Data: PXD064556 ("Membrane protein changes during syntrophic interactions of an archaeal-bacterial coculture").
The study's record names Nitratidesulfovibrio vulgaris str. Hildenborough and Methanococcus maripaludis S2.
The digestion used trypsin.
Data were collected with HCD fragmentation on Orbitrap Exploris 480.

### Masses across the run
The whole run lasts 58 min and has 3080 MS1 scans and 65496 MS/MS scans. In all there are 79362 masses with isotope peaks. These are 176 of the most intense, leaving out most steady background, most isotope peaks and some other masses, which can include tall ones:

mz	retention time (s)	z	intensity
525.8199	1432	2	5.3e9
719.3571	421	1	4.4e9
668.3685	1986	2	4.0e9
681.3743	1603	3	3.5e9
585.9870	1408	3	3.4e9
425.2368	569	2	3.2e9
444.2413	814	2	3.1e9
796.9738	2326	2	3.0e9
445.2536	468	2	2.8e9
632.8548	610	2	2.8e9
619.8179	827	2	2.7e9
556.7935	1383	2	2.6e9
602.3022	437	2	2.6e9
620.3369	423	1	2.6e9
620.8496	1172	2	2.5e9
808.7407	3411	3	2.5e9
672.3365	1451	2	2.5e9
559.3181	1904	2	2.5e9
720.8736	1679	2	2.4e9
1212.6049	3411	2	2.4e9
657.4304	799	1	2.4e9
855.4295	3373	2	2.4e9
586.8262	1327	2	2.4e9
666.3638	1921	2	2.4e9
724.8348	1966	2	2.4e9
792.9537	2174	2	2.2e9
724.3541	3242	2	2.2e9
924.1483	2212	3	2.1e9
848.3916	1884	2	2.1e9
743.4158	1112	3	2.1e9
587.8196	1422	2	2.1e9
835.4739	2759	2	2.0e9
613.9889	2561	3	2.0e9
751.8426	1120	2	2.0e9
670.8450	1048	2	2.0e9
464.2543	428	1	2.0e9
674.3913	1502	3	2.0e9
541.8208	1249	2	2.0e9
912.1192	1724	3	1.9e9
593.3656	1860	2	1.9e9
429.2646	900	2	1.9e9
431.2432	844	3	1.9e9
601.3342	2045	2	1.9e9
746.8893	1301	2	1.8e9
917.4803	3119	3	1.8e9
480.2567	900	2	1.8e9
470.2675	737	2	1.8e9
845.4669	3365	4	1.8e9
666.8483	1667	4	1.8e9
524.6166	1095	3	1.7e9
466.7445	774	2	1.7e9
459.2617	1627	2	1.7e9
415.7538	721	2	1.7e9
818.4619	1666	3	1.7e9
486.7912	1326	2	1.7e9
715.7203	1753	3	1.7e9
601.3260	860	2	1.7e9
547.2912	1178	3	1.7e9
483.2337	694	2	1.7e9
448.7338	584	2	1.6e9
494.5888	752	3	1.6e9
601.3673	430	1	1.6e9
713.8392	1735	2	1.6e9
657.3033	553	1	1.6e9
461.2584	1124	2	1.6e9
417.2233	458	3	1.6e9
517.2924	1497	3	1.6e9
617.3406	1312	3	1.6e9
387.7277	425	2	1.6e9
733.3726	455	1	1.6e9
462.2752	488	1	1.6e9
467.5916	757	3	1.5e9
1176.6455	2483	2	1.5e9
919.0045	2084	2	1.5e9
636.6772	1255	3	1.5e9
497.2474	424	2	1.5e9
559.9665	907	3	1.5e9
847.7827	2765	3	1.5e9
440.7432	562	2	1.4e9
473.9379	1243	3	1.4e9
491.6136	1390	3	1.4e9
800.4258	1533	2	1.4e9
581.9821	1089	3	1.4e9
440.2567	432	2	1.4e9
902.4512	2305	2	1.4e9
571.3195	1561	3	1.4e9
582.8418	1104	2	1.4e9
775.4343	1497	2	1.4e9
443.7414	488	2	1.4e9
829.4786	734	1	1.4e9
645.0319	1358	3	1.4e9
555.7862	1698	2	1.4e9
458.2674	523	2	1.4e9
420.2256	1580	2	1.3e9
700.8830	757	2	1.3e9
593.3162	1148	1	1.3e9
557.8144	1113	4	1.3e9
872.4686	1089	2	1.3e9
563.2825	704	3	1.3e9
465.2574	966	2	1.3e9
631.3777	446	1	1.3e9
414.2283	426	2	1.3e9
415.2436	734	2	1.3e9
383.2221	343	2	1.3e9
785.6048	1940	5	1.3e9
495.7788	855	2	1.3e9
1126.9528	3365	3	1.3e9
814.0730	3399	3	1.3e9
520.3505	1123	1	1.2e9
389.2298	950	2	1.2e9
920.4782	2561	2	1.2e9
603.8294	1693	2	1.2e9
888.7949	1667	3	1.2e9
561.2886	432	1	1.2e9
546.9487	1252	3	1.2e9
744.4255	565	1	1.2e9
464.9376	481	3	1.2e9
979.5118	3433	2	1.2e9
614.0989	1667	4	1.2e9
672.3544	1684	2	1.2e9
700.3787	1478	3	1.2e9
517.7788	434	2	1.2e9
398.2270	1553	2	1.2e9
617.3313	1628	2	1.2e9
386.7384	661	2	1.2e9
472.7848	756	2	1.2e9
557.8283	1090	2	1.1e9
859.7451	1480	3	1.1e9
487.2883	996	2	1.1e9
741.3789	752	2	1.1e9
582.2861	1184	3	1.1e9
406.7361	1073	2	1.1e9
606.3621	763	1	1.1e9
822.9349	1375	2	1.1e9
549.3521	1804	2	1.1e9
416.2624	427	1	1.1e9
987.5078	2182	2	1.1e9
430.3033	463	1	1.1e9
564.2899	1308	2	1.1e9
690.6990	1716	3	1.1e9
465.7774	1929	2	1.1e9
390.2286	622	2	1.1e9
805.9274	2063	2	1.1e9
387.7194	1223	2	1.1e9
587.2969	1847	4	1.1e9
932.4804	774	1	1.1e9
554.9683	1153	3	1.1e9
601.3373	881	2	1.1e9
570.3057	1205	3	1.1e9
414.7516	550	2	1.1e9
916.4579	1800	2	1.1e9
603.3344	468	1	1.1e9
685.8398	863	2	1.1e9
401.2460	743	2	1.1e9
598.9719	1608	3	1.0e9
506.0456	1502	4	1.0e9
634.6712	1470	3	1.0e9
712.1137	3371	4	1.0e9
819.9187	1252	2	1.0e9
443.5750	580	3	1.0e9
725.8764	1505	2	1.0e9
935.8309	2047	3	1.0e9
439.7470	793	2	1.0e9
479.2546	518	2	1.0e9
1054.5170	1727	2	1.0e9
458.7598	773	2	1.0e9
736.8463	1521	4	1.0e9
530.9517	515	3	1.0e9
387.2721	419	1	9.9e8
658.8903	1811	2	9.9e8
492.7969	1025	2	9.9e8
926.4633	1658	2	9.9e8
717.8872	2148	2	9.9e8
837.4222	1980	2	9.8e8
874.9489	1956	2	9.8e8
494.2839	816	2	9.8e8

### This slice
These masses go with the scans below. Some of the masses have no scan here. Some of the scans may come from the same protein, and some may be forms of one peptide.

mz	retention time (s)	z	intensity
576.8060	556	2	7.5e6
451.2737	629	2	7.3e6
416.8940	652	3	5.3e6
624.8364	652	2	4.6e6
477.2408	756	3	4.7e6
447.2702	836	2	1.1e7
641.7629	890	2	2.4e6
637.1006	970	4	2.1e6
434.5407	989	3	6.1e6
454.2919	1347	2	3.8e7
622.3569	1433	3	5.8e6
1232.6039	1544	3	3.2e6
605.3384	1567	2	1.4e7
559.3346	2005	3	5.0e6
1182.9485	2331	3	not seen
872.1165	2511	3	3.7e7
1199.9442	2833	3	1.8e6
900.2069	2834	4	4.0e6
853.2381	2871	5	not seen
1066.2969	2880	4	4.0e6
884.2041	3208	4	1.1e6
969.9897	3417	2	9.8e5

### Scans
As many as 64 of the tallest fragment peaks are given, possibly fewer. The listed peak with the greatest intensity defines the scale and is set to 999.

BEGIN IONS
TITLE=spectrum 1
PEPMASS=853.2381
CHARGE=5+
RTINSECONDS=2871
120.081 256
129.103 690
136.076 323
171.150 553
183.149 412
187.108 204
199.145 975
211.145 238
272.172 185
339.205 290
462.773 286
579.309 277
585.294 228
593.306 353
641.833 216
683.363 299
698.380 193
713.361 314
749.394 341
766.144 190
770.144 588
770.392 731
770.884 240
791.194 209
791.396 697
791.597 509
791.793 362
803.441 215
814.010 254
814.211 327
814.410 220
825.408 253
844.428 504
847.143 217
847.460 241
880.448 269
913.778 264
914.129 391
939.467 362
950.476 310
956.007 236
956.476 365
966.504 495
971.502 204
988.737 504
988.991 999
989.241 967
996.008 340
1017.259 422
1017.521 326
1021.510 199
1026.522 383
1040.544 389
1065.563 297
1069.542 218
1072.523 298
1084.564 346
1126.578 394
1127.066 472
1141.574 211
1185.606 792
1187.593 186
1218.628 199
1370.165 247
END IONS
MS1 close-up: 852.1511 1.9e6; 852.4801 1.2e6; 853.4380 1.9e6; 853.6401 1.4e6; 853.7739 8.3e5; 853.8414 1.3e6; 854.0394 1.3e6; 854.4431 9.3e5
Explained peaks:
683.363 y5
462.773 y7 2+
825.408 y13 2+
939.467 y15 2+
996.008 y16 2+
1069.542 y17 2+
713.361 y17 3+
1126.578 y18 2+
1218.628 y20 2+
1370.165 y23 2+
913.778 y23 3+
956.476 y24 3+
1026.522 y26 3+
1072.523 b9
1185.606 b10
593.306 b10 2+
641.833 b11 2+
698.380 b12 2+
966.504 b25 3+
187.108 a2
339.205 int PIQ
120.081 imm(F)
136.076 imm(Y)
Call: DVKEEKDVEIPIQSSEAINFIVEHFDNPDLKMTYLR [probable]
Source protein: DUF366 family protein (MMP1494, Q6LX58)

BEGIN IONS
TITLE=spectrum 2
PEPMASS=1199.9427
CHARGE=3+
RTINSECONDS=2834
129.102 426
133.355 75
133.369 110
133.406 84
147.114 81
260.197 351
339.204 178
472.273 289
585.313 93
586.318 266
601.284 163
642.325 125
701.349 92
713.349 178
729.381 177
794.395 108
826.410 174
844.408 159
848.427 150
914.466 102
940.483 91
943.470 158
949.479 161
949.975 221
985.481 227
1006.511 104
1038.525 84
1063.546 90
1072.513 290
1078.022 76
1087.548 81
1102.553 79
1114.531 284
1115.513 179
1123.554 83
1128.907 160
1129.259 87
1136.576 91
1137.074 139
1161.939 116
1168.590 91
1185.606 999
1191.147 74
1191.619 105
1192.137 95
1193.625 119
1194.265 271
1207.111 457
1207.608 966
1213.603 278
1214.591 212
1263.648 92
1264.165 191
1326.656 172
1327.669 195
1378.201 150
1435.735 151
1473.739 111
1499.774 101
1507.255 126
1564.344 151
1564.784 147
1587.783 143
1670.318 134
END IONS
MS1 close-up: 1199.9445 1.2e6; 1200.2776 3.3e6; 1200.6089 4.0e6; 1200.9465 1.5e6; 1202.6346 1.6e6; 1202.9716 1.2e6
Against scan 1, this peptide measures about 664.35 Da lighter. Shared peaks include that scan's b9 and b10. Moved by the same mass, divided by the ion's charge: that scan's y18 2+ to 794.395 (y13 2+ here).
Explained peaks:
147.114 y1
260.197 y2
472.273 y4
586.318 y5
701.349 y6
848.427 y7
985.481 y8
1114.531 y9
1213.603 y10
1326.656 y11
1473.739 y12
1587.783 y13
794.395 y13 2+
1207.111 y21 2+
1263.648 y22 2+
601.284 b5
729.381 b6
844.408 b7
943.470 b8
1072.513 b9
1185.606 b10
949.479 b17 2+
1136.576 b20 2+
129.102 y1-H2O
826.410 b7-H2O
1168.590 b10-NH3
940.483 b17-H2O 2+
1194.265 parent-NH3 3+
339.204 int PIQ
949.975 b17 2+ 13C
1137.074 b20 2+ 13C
1207.608 y21 2+ 13C
1327.669 y11 13C
Call: DVKEEKDVEIPIQSSEAINFIVEHFDNPDLK [confident]
Source protein: DUF366 family protein (MMP1494, Q6LX58)

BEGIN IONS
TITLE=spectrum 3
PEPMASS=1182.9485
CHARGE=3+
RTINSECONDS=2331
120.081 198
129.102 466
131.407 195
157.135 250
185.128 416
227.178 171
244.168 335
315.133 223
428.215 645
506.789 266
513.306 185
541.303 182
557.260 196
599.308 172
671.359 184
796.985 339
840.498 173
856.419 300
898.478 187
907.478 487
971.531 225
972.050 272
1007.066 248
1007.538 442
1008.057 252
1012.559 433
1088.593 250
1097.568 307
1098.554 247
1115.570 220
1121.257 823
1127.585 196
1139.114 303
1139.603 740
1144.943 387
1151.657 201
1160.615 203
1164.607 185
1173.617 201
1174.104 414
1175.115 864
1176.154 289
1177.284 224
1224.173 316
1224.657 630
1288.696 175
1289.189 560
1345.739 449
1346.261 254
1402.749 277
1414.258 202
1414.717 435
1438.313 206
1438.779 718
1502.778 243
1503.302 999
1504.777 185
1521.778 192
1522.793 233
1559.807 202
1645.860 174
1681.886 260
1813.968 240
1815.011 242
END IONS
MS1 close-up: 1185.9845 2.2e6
Explained peaks:
244.168 y2
1012.559 y11
506.789 y11 2+
1127.585 y12
671.359 y14 2+
1813.968 y18
907.478 y18 2+
971.531 y19 2+
1007.066 y20 2+
1088.593 y21 2+
1139.114 y22 2+
1224.173 y24 2+
1288.696 y25 2+
1402.749 y27 2+
1502.778 y29 2+
185.128 b2
428.215 b5
541.303 b6
856.419 b9
1098.554 b11
129.102 y1-H2O
898.478 y18-H2O 2+
157.135 a2
513.306 a6
315.133 int AAGD
120.081 imm(F)
1289.189 y25 2+ 13C
Call: IAAGDIEADLEVATYAKPDFITIDGRPGATAASPK selected as M+2 [probable]
Source protein: Archaeal glutamate synthase [NADPH] (MMP0496, Q6LZX7)

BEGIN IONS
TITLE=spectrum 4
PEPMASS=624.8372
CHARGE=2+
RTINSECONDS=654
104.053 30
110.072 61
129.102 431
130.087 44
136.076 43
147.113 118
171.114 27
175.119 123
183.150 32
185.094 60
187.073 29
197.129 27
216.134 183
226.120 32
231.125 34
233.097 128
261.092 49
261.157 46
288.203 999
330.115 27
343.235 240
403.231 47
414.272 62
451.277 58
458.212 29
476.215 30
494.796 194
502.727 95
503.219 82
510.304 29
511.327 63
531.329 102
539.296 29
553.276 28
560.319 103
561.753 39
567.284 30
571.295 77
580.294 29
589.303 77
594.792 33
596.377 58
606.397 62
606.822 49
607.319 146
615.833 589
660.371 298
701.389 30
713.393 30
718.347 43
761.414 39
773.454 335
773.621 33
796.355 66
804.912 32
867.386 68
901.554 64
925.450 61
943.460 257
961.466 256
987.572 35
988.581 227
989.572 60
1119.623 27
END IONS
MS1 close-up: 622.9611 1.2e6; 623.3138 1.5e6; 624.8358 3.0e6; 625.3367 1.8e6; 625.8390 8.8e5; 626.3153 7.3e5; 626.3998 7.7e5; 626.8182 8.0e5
Explained peaks:
175.119 y1
288.203 y2
403.231 y3
531.329 y4
660.371 y5
773.454 y6
901.554 y7
451.277 y7 2+
988.581 y8
494.796 y8 2+
1119.623 y9
560.319 y9 2+
261.092 b2
476.215 b4
589.303 b5
718.347 b6
961.466 b8
330.115 b3-H2O
458.212 b4-H2O
571.295 b5-H2O
943.460 b8-H2O
233.097 a2
615.833 parent-H2O 2+
216.134 int SK
104.053 imm(M)
Call: EMSKIEKDIR [confident]
Source protein: DUF366 family protein (MMP1494, Q6LX58)

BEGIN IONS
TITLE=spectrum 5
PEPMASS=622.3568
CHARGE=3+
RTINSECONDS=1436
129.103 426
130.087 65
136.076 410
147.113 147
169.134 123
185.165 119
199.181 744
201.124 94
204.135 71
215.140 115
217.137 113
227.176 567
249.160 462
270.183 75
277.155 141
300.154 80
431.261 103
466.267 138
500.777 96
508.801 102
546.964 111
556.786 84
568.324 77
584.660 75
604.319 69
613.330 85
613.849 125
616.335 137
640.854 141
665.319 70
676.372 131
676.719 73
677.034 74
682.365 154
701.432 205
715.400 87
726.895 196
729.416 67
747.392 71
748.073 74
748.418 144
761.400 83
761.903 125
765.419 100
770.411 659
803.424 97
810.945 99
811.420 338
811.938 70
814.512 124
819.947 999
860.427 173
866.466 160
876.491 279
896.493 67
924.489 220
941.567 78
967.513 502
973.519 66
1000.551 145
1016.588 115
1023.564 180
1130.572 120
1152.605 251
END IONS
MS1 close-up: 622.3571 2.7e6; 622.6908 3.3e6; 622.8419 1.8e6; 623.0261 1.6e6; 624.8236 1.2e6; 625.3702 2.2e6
Explained peaks:
147.113 y1
431.261 y4
568.324 y5
682.365 y6
924.489 y8
1023.564 y9
1152.605 y10
640.854 y11 2+
676.372 y12 2+
726.895 y13 2+
770.411 y14 2+
819.947 y15 2+
546.964 y15 3+
876.491 y16 2+
584.660 y16 3+
227.176 b2
941.567 b9
129.103 y1-H2O
130.087 y1-NH3
761.400 y14-H2O 2+
761.903 y14-NH3 2+
810.945 y15-H2O 2+
199.181 a2
Call: ILVSTAKEVIENHGNLK [confident]
Source protein: DUF366 family protein (MMP1494, Q6LX58)
Probably co-isolated: IYTTDAIYVGK (2+), giving y2 204.135, b2 277.155, y4 466.267, b6 665.319, y7 765.419, y8 866.466, y9 967.513, y10 1130.572

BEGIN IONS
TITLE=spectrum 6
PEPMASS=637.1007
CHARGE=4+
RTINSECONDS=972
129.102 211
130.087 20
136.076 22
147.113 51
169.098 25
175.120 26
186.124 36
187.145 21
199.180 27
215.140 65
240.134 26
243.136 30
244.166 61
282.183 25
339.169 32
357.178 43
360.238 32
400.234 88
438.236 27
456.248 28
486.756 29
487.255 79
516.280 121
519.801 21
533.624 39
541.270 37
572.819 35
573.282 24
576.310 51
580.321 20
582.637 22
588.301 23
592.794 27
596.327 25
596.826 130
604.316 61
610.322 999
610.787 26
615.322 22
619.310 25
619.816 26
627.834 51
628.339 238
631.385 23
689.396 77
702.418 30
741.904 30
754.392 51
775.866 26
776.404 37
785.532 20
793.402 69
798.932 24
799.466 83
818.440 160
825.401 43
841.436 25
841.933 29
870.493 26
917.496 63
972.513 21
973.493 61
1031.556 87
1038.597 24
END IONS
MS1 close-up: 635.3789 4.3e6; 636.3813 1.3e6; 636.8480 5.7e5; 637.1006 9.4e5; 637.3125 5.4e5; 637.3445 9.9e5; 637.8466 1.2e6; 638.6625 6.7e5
Explained peaks: -
Call: none found

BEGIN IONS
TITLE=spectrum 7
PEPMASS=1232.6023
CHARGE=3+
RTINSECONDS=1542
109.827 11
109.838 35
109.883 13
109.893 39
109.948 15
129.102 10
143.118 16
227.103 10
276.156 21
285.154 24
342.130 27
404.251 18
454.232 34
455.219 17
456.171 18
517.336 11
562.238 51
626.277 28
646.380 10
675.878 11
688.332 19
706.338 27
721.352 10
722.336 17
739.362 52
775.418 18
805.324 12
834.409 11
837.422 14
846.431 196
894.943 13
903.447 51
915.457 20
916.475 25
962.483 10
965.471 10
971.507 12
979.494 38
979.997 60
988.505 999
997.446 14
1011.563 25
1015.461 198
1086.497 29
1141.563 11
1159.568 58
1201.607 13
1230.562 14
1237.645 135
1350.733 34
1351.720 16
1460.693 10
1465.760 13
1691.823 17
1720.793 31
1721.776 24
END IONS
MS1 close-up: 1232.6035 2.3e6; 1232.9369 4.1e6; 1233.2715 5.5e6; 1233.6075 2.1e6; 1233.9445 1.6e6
Explained peaks: -
Call: unidentified

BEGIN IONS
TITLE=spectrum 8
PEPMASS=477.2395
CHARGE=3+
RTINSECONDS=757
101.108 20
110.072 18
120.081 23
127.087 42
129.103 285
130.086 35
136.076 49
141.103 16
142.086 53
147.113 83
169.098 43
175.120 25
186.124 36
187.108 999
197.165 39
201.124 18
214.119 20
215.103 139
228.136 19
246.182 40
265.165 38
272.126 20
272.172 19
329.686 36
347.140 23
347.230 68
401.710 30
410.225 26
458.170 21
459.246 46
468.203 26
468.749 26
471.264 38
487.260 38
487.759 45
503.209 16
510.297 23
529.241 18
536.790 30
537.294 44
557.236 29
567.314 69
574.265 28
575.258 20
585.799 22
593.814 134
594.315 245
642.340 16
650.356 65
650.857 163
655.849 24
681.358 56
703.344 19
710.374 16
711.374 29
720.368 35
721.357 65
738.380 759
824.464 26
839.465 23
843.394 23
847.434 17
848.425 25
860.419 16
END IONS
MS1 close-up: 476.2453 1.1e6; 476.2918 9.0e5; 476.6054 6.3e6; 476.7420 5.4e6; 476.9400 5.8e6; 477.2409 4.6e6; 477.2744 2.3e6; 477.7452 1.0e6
Explained peaks:
147.113 y1
503.209 b5
129.103 y1-H2O
130.086 y1-NH3
187.108 y3-NH3 2+
487.260 y4-NH3
101.108 a1
120.081 imm(F)
136.076 imm(Y)
Call: KSGDDLYFNDKK [possible]
Source protein: DUF366 family protein (MMP1494, Q6LX58), if the peptide is right

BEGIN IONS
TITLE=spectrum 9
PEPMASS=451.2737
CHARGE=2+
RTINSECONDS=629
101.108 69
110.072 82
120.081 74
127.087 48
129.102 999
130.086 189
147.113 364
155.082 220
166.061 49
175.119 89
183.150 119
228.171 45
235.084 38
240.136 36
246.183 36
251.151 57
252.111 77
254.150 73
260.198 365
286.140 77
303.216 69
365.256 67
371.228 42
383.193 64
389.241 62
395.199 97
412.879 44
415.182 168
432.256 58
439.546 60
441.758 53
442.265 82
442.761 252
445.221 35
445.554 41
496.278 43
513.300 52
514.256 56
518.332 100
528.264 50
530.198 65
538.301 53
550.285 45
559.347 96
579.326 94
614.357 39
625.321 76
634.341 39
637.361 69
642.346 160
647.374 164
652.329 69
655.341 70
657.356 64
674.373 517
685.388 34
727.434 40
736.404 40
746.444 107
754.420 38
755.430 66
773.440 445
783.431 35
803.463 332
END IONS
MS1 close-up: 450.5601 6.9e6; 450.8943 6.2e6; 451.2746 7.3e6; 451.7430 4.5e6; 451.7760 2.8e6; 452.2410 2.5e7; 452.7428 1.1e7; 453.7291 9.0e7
Explained peaks:
147.113 y1
260.198 y2
389.241 y3
559.347 y5
674.373 y6
773.440 y7
228.171 b2
513.300 b5
642.346 b6
755.430 b7
129.102 y1-H2O
130.086 y1-NH3
371.228 y3-H2O
496.278 b5-NH3
625.321 b6-NH3
101.108 a1
727.434 a7
442.265 parent-H2O 2+
442.761 parent-NH3 2+
286.140 int VDA
415.182 int DAVE
Call: KVDAVEIK [confident]
Source protein: Archaeal glutamate synthase [NADPH] (MMP0496, Q6LZX7)

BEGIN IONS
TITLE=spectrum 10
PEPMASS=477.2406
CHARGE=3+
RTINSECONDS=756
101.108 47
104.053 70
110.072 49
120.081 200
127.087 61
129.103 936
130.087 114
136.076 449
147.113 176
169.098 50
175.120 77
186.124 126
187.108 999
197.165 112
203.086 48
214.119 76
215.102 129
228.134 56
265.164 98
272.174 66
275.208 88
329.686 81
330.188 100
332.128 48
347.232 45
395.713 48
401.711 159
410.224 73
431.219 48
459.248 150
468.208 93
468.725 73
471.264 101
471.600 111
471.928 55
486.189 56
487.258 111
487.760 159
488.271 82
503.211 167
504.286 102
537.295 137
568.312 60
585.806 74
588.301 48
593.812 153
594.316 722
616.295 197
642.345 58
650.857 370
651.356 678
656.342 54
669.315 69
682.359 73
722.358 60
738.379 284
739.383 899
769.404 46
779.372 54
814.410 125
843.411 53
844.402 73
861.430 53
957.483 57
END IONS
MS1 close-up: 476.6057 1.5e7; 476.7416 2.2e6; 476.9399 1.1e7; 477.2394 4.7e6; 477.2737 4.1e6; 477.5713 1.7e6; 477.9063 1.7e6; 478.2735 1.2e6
Explained peaks:
147.113 y1
275.208 y2
814.410 y6
503.211 b5
616.295 b6
129.103 y1-H2O
130.087 y1-NH3
187.108 y3-NH3 2+
486.189 b5-NH3
101.108 a1
588.301 a6
120.081 imm(F)
136.076 imm(Y)
Call: KSGDDLYFNDKK [confident]
Source protein: DUF366 family protein (MMP1494, Q6LX58)

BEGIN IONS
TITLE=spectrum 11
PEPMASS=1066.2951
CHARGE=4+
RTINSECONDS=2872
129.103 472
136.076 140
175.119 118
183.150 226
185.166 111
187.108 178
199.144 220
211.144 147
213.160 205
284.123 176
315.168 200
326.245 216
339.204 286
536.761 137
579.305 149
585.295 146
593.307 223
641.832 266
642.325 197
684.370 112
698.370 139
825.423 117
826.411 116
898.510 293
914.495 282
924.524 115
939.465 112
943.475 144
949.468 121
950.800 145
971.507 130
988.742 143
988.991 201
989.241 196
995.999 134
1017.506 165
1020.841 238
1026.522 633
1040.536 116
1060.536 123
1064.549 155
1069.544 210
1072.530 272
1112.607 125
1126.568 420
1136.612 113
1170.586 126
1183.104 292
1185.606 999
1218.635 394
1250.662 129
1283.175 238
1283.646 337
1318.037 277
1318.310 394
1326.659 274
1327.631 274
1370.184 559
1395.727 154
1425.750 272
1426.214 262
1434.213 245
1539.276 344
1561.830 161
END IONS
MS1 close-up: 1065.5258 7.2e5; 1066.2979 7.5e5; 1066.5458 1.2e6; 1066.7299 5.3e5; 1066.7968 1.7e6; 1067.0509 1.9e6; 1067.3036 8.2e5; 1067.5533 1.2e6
Same neutral mass as scan 1, at another charge and at about the same time. The peaks in common include that scan's y13 2+, y15 2+, y16 2+, y17 2+, y18 2+, y20 2+, y23 2+ and y26 3+.
Explained peaks:
175.119 y1
924.524 y7
1136.612 y9
1250.662 y10
825.423 y13 2+
939.465 y15 2+
995.999 y16 2+
1069.544 y17 2+
1126.568 y18 2+
1183.104 y19 2+
1218.635 y20 2+
1326.659 y22 2+
1370.184 y23 2+
1434.213 y24 2+
1539.276 y26 2+
1026.522 y26 3+
943.475 b8
315.168 b8 3+
1072.530 b9
536.761 b9 2+
1185.606 b10
593.307 b10 2+
641.832 b11 2+
1395.727 b12
698.370 b12 2+
949.468 b17 2+
1060.536 y17-H2O 2+
187.108 a2
183.150 int IP-CO
185.166 int IV-CO
211.144 int IP
213.160 int IV
339.204 int PIQ
136.076 imm(Y)
Call: DVKEEKDVEIPIQSSEAINFIVEHFDNPDLKMTYLR [confident]
Source protein: DUF366 family protein (MMP1494, Q6LX58)

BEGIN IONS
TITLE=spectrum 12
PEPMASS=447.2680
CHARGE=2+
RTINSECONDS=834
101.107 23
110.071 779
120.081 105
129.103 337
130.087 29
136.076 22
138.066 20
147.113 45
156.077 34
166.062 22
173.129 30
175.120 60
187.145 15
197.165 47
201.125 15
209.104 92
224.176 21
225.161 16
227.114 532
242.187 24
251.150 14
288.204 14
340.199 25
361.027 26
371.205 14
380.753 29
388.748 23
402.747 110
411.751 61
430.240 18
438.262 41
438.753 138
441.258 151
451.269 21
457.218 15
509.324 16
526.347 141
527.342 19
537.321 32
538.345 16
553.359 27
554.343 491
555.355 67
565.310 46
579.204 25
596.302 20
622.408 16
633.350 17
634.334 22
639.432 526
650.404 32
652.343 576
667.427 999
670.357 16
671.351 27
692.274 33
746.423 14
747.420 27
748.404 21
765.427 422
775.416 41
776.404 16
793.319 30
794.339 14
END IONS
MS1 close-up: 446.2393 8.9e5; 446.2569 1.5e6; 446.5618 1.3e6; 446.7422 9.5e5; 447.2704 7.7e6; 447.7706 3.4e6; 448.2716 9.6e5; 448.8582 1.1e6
Explained peaks:
175.120 y1
288.204 y2
451.269 y3
565.310 y4
652.343 y5
765.427 y6
242.187 b2
634.334 y5-H2O
747.420 y6-H2O
748.404 y6-NH3
224.176 b2-H2O
225.161 b2-NH3
101.107 a1
438.262 parent-H2O 2+
438.753 parent-NH3 2+
136.076 imm(Y)
Call: KLSNYLR [confident]
Source protein: Archaeal glutamate synthase [NADPH] (MMP0496, Q6LZX7)

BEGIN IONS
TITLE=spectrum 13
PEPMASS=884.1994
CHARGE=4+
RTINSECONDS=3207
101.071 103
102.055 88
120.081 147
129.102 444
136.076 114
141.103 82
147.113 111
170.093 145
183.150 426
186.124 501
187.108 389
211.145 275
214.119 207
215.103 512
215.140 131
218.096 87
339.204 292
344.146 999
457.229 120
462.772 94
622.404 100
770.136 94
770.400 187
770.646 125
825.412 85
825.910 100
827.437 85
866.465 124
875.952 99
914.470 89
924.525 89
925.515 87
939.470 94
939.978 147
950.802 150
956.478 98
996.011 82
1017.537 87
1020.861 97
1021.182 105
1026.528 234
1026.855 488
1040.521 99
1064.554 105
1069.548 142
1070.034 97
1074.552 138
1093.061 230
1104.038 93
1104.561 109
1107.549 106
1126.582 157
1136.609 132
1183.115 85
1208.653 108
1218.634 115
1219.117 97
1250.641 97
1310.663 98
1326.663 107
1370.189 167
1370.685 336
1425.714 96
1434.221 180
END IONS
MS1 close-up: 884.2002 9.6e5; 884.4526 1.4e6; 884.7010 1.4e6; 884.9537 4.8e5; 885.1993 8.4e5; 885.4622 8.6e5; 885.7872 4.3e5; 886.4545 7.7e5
Relative to scan 11, this peptide measures about 728.38 Da lighter. Shared peaks include that scan's y17 2+, y18 2+, y19 2+, y20 2+, y22 2+, y23 2+, y24 2+ and y26 3+. Shifted by that mass: that scan's b9 to 344.146 (b3 here), b10 to 457.229 (b4 here).
Explained peaks:
924.525 y7
462.772 y7 2+
1136.609 y9
1250.641 y10
825.412 y13 2+
939.470 y15 2+
996.011 y16 2+
1069.548 y17 2+
1126.582 y18 2+
1183.115 y19 2+
1218.634 y20 2+
1326.663 y22 2+
1370.189 y23 2+
1434.221 y24 2+
956.478 y24 3+
1026.528 y26 3+
215.103 b2
344.146 b3
457.229 b4
1425.714 y24-NH3 2+
187.108 a2
339.204 int PIQ
101.071 imm(Q)
102.055 imm(E)
120.081 imm(F)
136.076 imm(Y)
825.910 y13 2+ 13C
939.978 y15 2+ 13C
1026.855 y26 3+ 13C
1370.685 y23 2+ 13C
Call: DVEIPIQSSEAINFIVEHFDNPDLKMTYLR [confident]
Source protein: DUF366 family protein (MMP1494, Q6LX58)

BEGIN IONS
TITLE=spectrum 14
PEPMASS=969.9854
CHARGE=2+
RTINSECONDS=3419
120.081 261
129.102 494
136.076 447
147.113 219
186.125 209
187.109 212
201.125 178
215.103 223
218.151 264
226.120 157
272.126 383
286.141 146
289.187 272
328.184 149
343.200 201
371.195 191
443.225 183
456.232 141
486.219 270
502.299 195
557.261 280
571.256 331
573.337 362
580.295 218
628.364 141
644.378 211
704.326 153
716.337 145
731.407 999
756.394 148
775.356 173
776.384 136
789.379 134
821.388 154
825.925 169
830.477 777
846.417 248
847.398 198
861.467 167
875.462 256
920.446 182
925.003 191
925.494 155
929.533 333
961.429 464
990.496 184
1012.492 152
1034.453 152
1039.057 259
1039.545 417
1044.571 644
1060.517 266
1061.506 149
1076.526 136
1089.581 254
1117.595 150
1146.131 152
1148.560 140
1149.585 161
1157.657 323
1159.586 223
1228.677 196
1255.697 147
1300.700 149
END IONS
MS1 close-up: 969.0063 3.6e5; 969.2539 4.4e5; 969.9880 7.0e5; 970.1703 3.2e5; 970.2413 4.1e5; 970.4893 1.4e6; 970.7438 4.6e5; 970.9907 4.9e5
Explained peaks: -
Call: none found

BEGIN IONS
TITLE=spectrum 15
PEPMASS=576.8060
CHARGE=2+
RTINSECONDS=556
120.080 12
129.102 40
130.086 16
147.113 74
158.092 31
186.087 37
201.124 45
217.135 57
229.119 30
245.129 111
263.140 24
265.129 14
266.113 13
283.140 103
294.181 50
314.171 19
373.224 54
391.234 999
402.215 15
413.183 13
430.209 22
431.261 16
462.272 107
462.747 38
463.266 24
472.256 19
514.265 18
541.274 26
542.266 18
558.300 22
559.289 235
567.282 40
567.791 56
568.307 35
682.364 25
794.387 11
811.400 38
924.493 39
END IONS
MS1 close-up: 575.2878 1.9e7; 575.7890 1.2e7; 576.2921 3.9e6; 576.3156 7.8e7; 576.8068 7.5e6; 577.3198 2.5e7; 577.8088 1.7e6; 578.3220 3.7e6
Compared with scan 5, this peptide measures about 712.45 Da lighter. Shared peaks include that scan's y1, y4, y6 and y8. Shifted by that mass: scan 5's b9 to 229.119 (b2 here).
Explained peaks:
147.113 y1
431.261 y4
682.364 y6
811.400 y7
924.493 y8
462.747 y8 2+
229.119 b2
129.102 y1-H2O
130.086 y1-NH3
794.387 y7-NH3
567.282 b5-H2O
201.124 a2
567.791 parent-H2O 2+
Call: EVIENHGNLK [probable]
Source protein: DUF366 family protein (MMP1494, Q6LX58)

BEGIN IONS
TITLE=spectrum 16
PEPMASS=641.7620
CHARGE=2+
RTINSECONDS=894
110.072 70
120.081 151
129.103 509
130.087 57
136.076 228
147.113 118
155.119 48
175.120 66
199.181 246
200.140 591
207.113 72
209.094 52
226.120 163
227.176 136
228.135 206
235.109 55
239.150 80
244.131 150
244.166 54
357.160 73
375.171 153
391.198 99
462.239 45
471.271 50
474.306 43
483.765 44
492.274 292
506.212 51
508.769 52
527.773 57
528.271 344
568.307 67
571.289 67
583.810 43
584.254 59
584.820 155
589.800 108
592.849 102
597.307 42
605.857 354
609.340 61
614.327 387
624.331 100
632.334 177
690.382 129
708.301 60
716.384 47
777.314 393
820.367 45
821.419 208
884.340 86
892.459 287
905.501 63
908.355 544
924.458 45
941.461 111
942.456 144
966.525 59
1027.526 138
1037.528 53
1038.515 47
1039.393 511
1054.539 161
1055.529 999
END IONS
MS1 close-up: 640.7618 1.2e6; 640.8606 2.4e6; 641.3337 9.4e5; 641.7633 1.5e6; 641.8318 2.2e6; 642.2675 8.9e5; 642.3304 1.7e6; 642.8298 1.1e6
Explained peaks: -
Call: none found

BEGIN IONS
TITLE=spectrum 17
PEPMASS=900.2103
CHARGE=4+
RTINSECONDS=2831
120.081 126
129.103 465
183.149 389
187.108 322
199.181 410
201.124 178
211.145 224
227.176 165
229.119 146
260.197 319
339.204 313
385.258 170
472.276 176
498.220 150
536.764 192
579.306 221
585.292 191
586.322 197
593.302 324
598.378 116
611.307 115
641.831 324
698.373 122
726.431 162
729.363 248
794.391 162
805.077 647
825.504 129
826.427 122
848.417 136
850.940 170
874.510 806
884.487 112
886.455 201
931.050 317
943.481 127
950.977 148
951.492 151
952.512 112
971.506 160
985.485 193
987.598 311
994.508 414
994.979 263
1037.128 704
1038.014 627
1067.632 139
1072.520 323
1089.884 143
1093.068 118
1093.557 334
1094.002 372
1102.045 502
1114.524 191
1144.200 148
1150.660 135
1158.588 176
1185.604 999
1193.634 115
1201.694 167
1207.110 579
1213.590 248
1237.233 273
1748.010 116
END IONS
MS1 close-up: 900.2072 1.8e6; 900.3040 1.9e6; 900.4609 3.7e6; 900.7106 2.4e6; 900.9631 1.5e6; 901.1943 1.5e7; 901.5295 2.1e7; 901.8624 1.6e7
The same neutral mass as scan 2, in a different charge state and at about the same time. Shared peaks include scan 2's y4, y5, y7, y8, y9, y10, y13 2+ and y21 2+.
Explained peaks:
260.197 y2
472.276 y4
586.322 y5
848.417 y7
985.485 y8
1114.524 y9
1213.590 y10
794.391 y13 2+
850.940 y14 2+
886.455 y15 2+
950.977 y16 2+
994.508 y17 2+
1038.014 y18 2+
1102.045 y19 2+
1158.588 y20 2+
1207.110 y21 2+
805.077 y21 3+
943.481 b8
1072.520 b9
536.764 b9 2+
1185.604 b10
593.302 b10 2+
641.831 b11 2+
698.373 b12 2+
129.103 y1-H2O
187.108 a2
183.149 int IP-CO
211.145 int IP
339.204 int PIQ
120.081 imm(F)
Call: DVKEEKDVEIPIQSSEAINFIVEHFDNPDLK [confident]
Source protein: DUF366 family protein (MMP1494, Q6LX58)
Probably co-isolated: EVADTIVIIPNDKLLEIVQNVPLR (3+), giving b2 229.119, y3 385.258, y6 726.431, y9 1067.632, y15 1748.010

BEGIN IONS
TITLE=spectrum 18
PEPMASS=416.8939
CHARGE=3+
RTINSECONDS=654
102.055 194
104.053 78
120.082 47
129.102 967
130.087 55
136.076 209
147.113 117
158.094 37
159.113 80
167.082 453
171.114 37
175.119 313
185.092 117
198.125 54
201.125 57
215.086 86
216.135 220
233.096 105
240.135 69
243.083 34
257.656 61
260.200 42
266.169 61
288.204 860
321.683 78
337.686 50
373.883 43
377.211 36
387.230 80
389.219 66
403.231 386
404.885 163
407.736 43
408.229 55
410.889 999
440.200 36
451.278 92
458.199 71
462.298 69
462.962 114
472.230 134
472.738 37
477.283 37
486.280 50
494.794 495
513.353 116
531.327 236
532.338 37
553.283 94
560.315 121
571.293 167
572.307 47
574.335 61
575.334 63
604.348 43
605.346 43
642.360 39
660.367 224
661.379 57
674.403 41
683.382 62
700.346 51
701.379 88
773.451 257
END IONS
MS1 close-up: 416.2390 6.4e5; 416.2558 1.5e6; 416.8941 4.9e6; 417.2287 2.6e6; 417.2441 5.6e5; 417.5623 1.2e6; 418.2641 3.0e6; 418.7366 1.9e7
The same neutral mass as scan 4, at another charge and at about the same time. Recurring here: scan 4's y2, y3, y4, y5, y6, y7 2+, y8 2+ and y9 2+.
Explained peaks:
175.119 y1
288.204 y2
403.231 y3
531.327 y4
266.169 y4 2+
660.367 y5
773.451 y6
387.230 y6 2+
451.278 y7 2+
494.794 y8 2+
560.315 y9 2+
158.094 y1-NH3
257.656 y4-NH3 2+
642.360 y5-H2O
321.683 y5-H2O 2+
486.280 y8-NH3 2+
243.083 b2-H2O
571.293 b5-H2O
472.230 b8-H2O 2+
102.055 a1
233.096 a2
410.889 parent-H2O 3+
198.125 int SK-H2O
216.135 int SK
104.053 imm(M)
Call: EMSKIEKDIR [confident]
Source protein: DUF366 family protein (MMP1494, Q6LX58)

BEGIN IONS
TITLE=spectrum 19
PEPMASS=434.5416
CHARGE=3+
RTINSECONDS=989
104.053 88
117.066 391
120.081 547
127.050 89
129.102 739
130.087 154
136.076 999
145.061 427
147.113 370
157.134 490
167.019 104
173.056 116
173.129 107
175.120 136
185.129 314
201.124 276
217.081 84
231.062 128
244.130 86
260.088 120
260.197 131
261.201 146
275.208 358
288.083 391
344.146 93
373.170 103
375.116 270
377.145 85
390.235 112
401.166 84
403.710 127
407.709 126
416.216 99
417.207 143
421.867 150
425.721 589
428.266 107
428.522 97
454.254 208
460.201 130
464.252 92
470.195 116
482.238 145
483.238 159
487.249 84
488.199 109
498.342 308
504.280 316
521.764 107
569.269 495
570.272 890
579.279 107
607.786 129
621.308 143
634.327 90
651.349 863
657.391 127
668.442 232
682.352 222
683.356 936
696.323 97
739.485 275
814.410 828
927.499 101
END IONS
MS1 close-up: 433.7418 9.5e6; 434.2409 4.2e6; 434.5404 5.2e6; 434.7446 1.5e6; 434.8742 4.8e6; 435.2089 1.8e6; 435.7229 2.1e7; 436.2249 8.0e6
Relative to scan 10, the neutral mass is about 128.10 Da lighter. The peaks in common include that scan's y1, y2 and y6. Moved by the same mass: scan 10's b5 to 375.116 (b4 here), b6 to 488.199 (b5 here).
Explained peaks:
147.113 y1
275.208 y2
390.235 y3
504.280 y4
651.349 y5
814.410 y6
407.709 y6 2+
927.499 y7
464.252 y7 2+
521.764 y8 2+
579.279 y9 2+
607.786 y10 2+
145.061 b2
260.088 b3
375.116 b4
488.199 b5
129.102 y1-H2O
130.087 y1-NH3
487.249 y4-NH3
244.130 y4-NH3 2+
570.272 y9-H2O 2+
127.050 b2-H2O
117.066 a2
173.056 int GD
231.062 int DD
288.083 int GDD
344.146 int DDL
377.145 int FND
401.166 int GDDL
120.081 imm(F)
136.076 imm(Y)
Call: SGDDLYFNDKK [confident]
Source protein: DUF366 family protein (MMP1494, Q6LX58)

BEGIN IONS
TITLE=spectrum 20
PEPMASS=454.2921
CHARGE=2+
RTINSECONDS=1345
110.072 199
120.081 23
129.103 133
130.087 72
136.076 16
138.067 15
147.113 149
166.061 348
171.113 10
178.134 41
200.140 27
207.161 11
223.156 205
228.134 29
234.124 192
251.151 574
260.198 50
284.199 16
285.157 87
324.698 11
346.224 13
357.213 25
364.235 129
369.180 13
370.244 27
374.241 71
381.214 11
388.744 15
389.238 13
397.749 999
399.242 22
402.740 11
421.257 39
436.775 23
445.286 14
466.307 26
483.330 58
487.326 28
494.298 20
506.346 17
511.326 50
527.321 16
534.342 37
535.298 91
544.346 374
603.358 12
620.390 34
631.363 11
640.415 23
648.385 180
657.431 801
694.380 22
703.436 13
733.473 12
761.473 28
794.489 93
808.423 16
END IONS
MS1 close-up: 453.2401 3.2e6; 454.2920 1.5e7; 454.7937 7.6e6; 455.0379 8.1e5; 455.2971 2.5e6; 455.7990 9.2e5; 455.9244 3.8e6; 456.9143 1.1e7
Explained peaks:
147.113 y1
260.198 y2
374.241 y3
487.326 y4
544.346 y5
657.431 y6
794.489 y7
397.749 y7 2+
251.151 b2
364.235 b3
421.257 b4
534.342 b5
648.385 b6
324.698 b6 2+
761.473 b7
129.103 y1-H2O
130.087 y1-NH3
357.213 y3-NH3
527.321 y5-NH3
389.238 y7-NH3 2+
346.224 b3-H2O
631.363 b6-NH3
223.156 a2
506.346 a5
620.390 a6
733.473 a7
445.286 parent-H2O 2+
171.113 int LG
200.140 int IN-CO
228.134 int IN
284.199 int LGI
285.157 int GIN
110.072 imm(H)
Call: IHLGINIK [confident]
Source protein: DUF366 family protein (MMP1494, Q6LX58)

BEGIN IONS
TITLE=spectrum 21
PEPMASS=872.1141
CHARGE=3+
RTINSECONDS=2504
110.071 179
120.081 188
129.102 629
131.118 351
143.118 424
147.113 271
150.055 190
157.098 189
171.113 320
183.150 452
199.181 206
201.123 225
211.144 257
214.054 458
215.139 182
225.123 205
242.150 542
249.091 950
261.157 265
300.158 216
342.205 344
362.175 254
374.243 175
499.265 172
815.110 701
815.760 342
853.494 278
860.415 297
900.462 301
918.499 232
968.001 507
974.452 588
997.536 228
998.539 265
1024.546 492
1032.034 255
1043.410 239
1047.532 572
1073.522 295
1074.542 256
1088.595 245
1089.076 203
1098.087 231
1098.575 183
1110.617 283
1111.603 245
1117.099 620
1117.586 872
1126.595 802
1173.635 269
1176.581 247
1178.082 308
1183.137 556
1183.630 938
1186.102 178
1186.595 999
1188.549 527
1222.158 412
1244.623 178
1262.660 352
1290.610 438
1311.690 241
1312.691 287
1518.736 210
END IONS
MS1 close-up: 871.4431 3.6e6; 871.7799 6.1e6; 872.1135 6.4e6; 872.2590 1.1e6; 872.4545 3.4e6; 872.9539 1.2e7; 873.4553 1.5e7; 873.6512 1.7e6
Explained peaks: -
Call: unknown

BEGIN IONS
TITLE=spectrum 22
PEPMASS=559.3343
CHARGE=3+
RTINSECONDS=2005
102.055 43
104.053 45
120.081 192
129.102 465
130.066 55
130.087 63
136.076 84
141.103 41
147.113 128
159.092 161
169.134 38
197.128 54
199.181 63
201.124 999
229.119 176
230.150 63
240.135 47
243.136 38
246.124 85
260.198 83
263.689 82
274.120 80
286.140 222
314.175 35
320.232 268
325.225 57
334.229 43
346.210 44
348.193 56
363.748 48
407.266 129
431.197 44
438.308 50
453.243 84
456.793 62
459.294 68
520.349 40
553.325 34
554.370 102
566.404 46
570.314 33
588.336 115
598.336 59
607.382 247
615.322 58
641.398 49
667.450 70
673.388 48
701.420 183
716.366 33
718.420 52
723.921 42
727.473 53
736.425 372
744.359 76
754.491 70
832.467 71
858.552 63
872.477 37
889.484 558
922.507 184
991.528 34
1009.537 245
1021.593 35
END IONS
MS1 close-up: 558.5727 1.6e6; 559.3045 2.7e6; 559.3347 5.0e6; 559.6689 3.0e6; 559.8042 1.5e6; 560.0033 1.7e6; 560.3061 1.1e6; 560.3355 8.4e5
Explained peaks:
147.113 y1
260.198 y2
407.266 y3
520.349 y4
607.382 y5
736.425 y6
922.507 y7
1009.537 y8
723.921 y12 2+
230.150 b2
554.370 b5
667.450 b6
334.229 b6 2+
754.491 b7
129.102 y1-H2O
130.087 y1-NH3
718.420 y6-H2O
453.243 y7-NH3 2+
991.528 y8-H2O
325.225 b6-H2O 2+
570.314 b10-NH3 2+
553.325 parent-H2O 3+
348.193 int SIF
438.308 int KPVI
102.055 imm(E)
120.081 imm(F)
159.092 imm(W)
Call: TKKPVISWESIFIK [confident]
Source protein: Archaeal glutamate synthase [NADPH] (MMP0496, Q6LZX7)

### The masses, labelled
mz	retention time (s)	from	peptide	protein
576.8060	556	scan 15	EVIENHGNLK	DUF366 family protein (Q6LX58)
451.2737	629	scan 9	KVDAVEIK	Archaeal glutamate synthase [NADPH] (Q6LZX7)
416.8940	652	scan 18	EMSKIEKDIR	DUF366 family protein (Q6LX58)
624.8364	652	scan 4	EMSKIEKDIR	DUF366 family protein (Q6LX58)
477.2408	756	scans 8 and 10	KSGDDLYFNDKK	DUF366 family protein (Q6LX58)
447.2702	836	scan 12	KLSNYLR	Archaeal glutamate synthase [NADPH] (Q6LZX7)
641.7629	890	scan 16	unlabelled	-
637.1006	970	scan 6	unlabelled	-
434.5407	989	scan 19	SGDDLYFNDKK	DUF366 family protein (Q6LX58)
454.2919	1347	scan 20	IHLGINIK	DUF366 family protein (Q6LX58)
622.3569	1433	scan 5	ILVSTAKEVIENHGNLK	DUF366 family protein (Q6LX58)
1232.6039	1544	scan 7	unlabelled	-
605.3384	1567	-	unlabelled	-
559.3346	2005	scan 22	TKKPVISWESIFIK	Archaeal glutamate synthase [NADPH] (Q6LZX7)
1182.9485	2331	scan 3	IAAGDIEADLEVATYAKPDFITIDGRPGATAASPK selected as M+2	Archaeal glutamate synthase [NADPH] (Q6LZX7)
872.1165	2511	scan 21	unlabelled	-
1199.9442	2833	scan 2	DVKEEKDVEIPIQSSEAINFIVEHFDNPDLK	DUF366 family protein (Q6LX58)
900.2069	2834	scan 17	DVKEEKDVEIPIQSSEAINFIVEHFDNPDLK	DUF366 family protein (Q6LX58)
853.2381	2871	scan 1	DVKEEKDVEIPIQSSEAINFIVEHFDNPDLKMTYLR	DUF366 family protein (Q6LX58)
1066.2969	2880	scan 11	DVKEEKDVEIPIQSSEAINFIVEHFDNPDLKMTYLR	DUF366 family protein (Q6LX58)
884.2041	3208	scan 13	DVEIPIQSSEAINFIVEHFDNPDLKMTYLR	DUF366 family protein (Q6LX58)
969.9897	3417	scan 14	unlabelled	-

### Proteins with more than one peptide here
- Scans 1, 2, 4, 5, 10, 11, 13, 15, 17, 18, 19 and 20: 9 peptides of DUF366 family protein (MMP1494, Q6LX58). These scans cover residues 64-99, 102-118, 121-132, 147-154 and 189-198 of its 204 residues. Scan 8 may belong here too.
- Scans 3, 9, 12 and 22: 4 peptides of Archaeal glutamate synthase [NADPH] (MMP0496, Q6LZX7). These scans cover residues 123-136, 236-243, 312-346 and 446-452 of its 494 residues.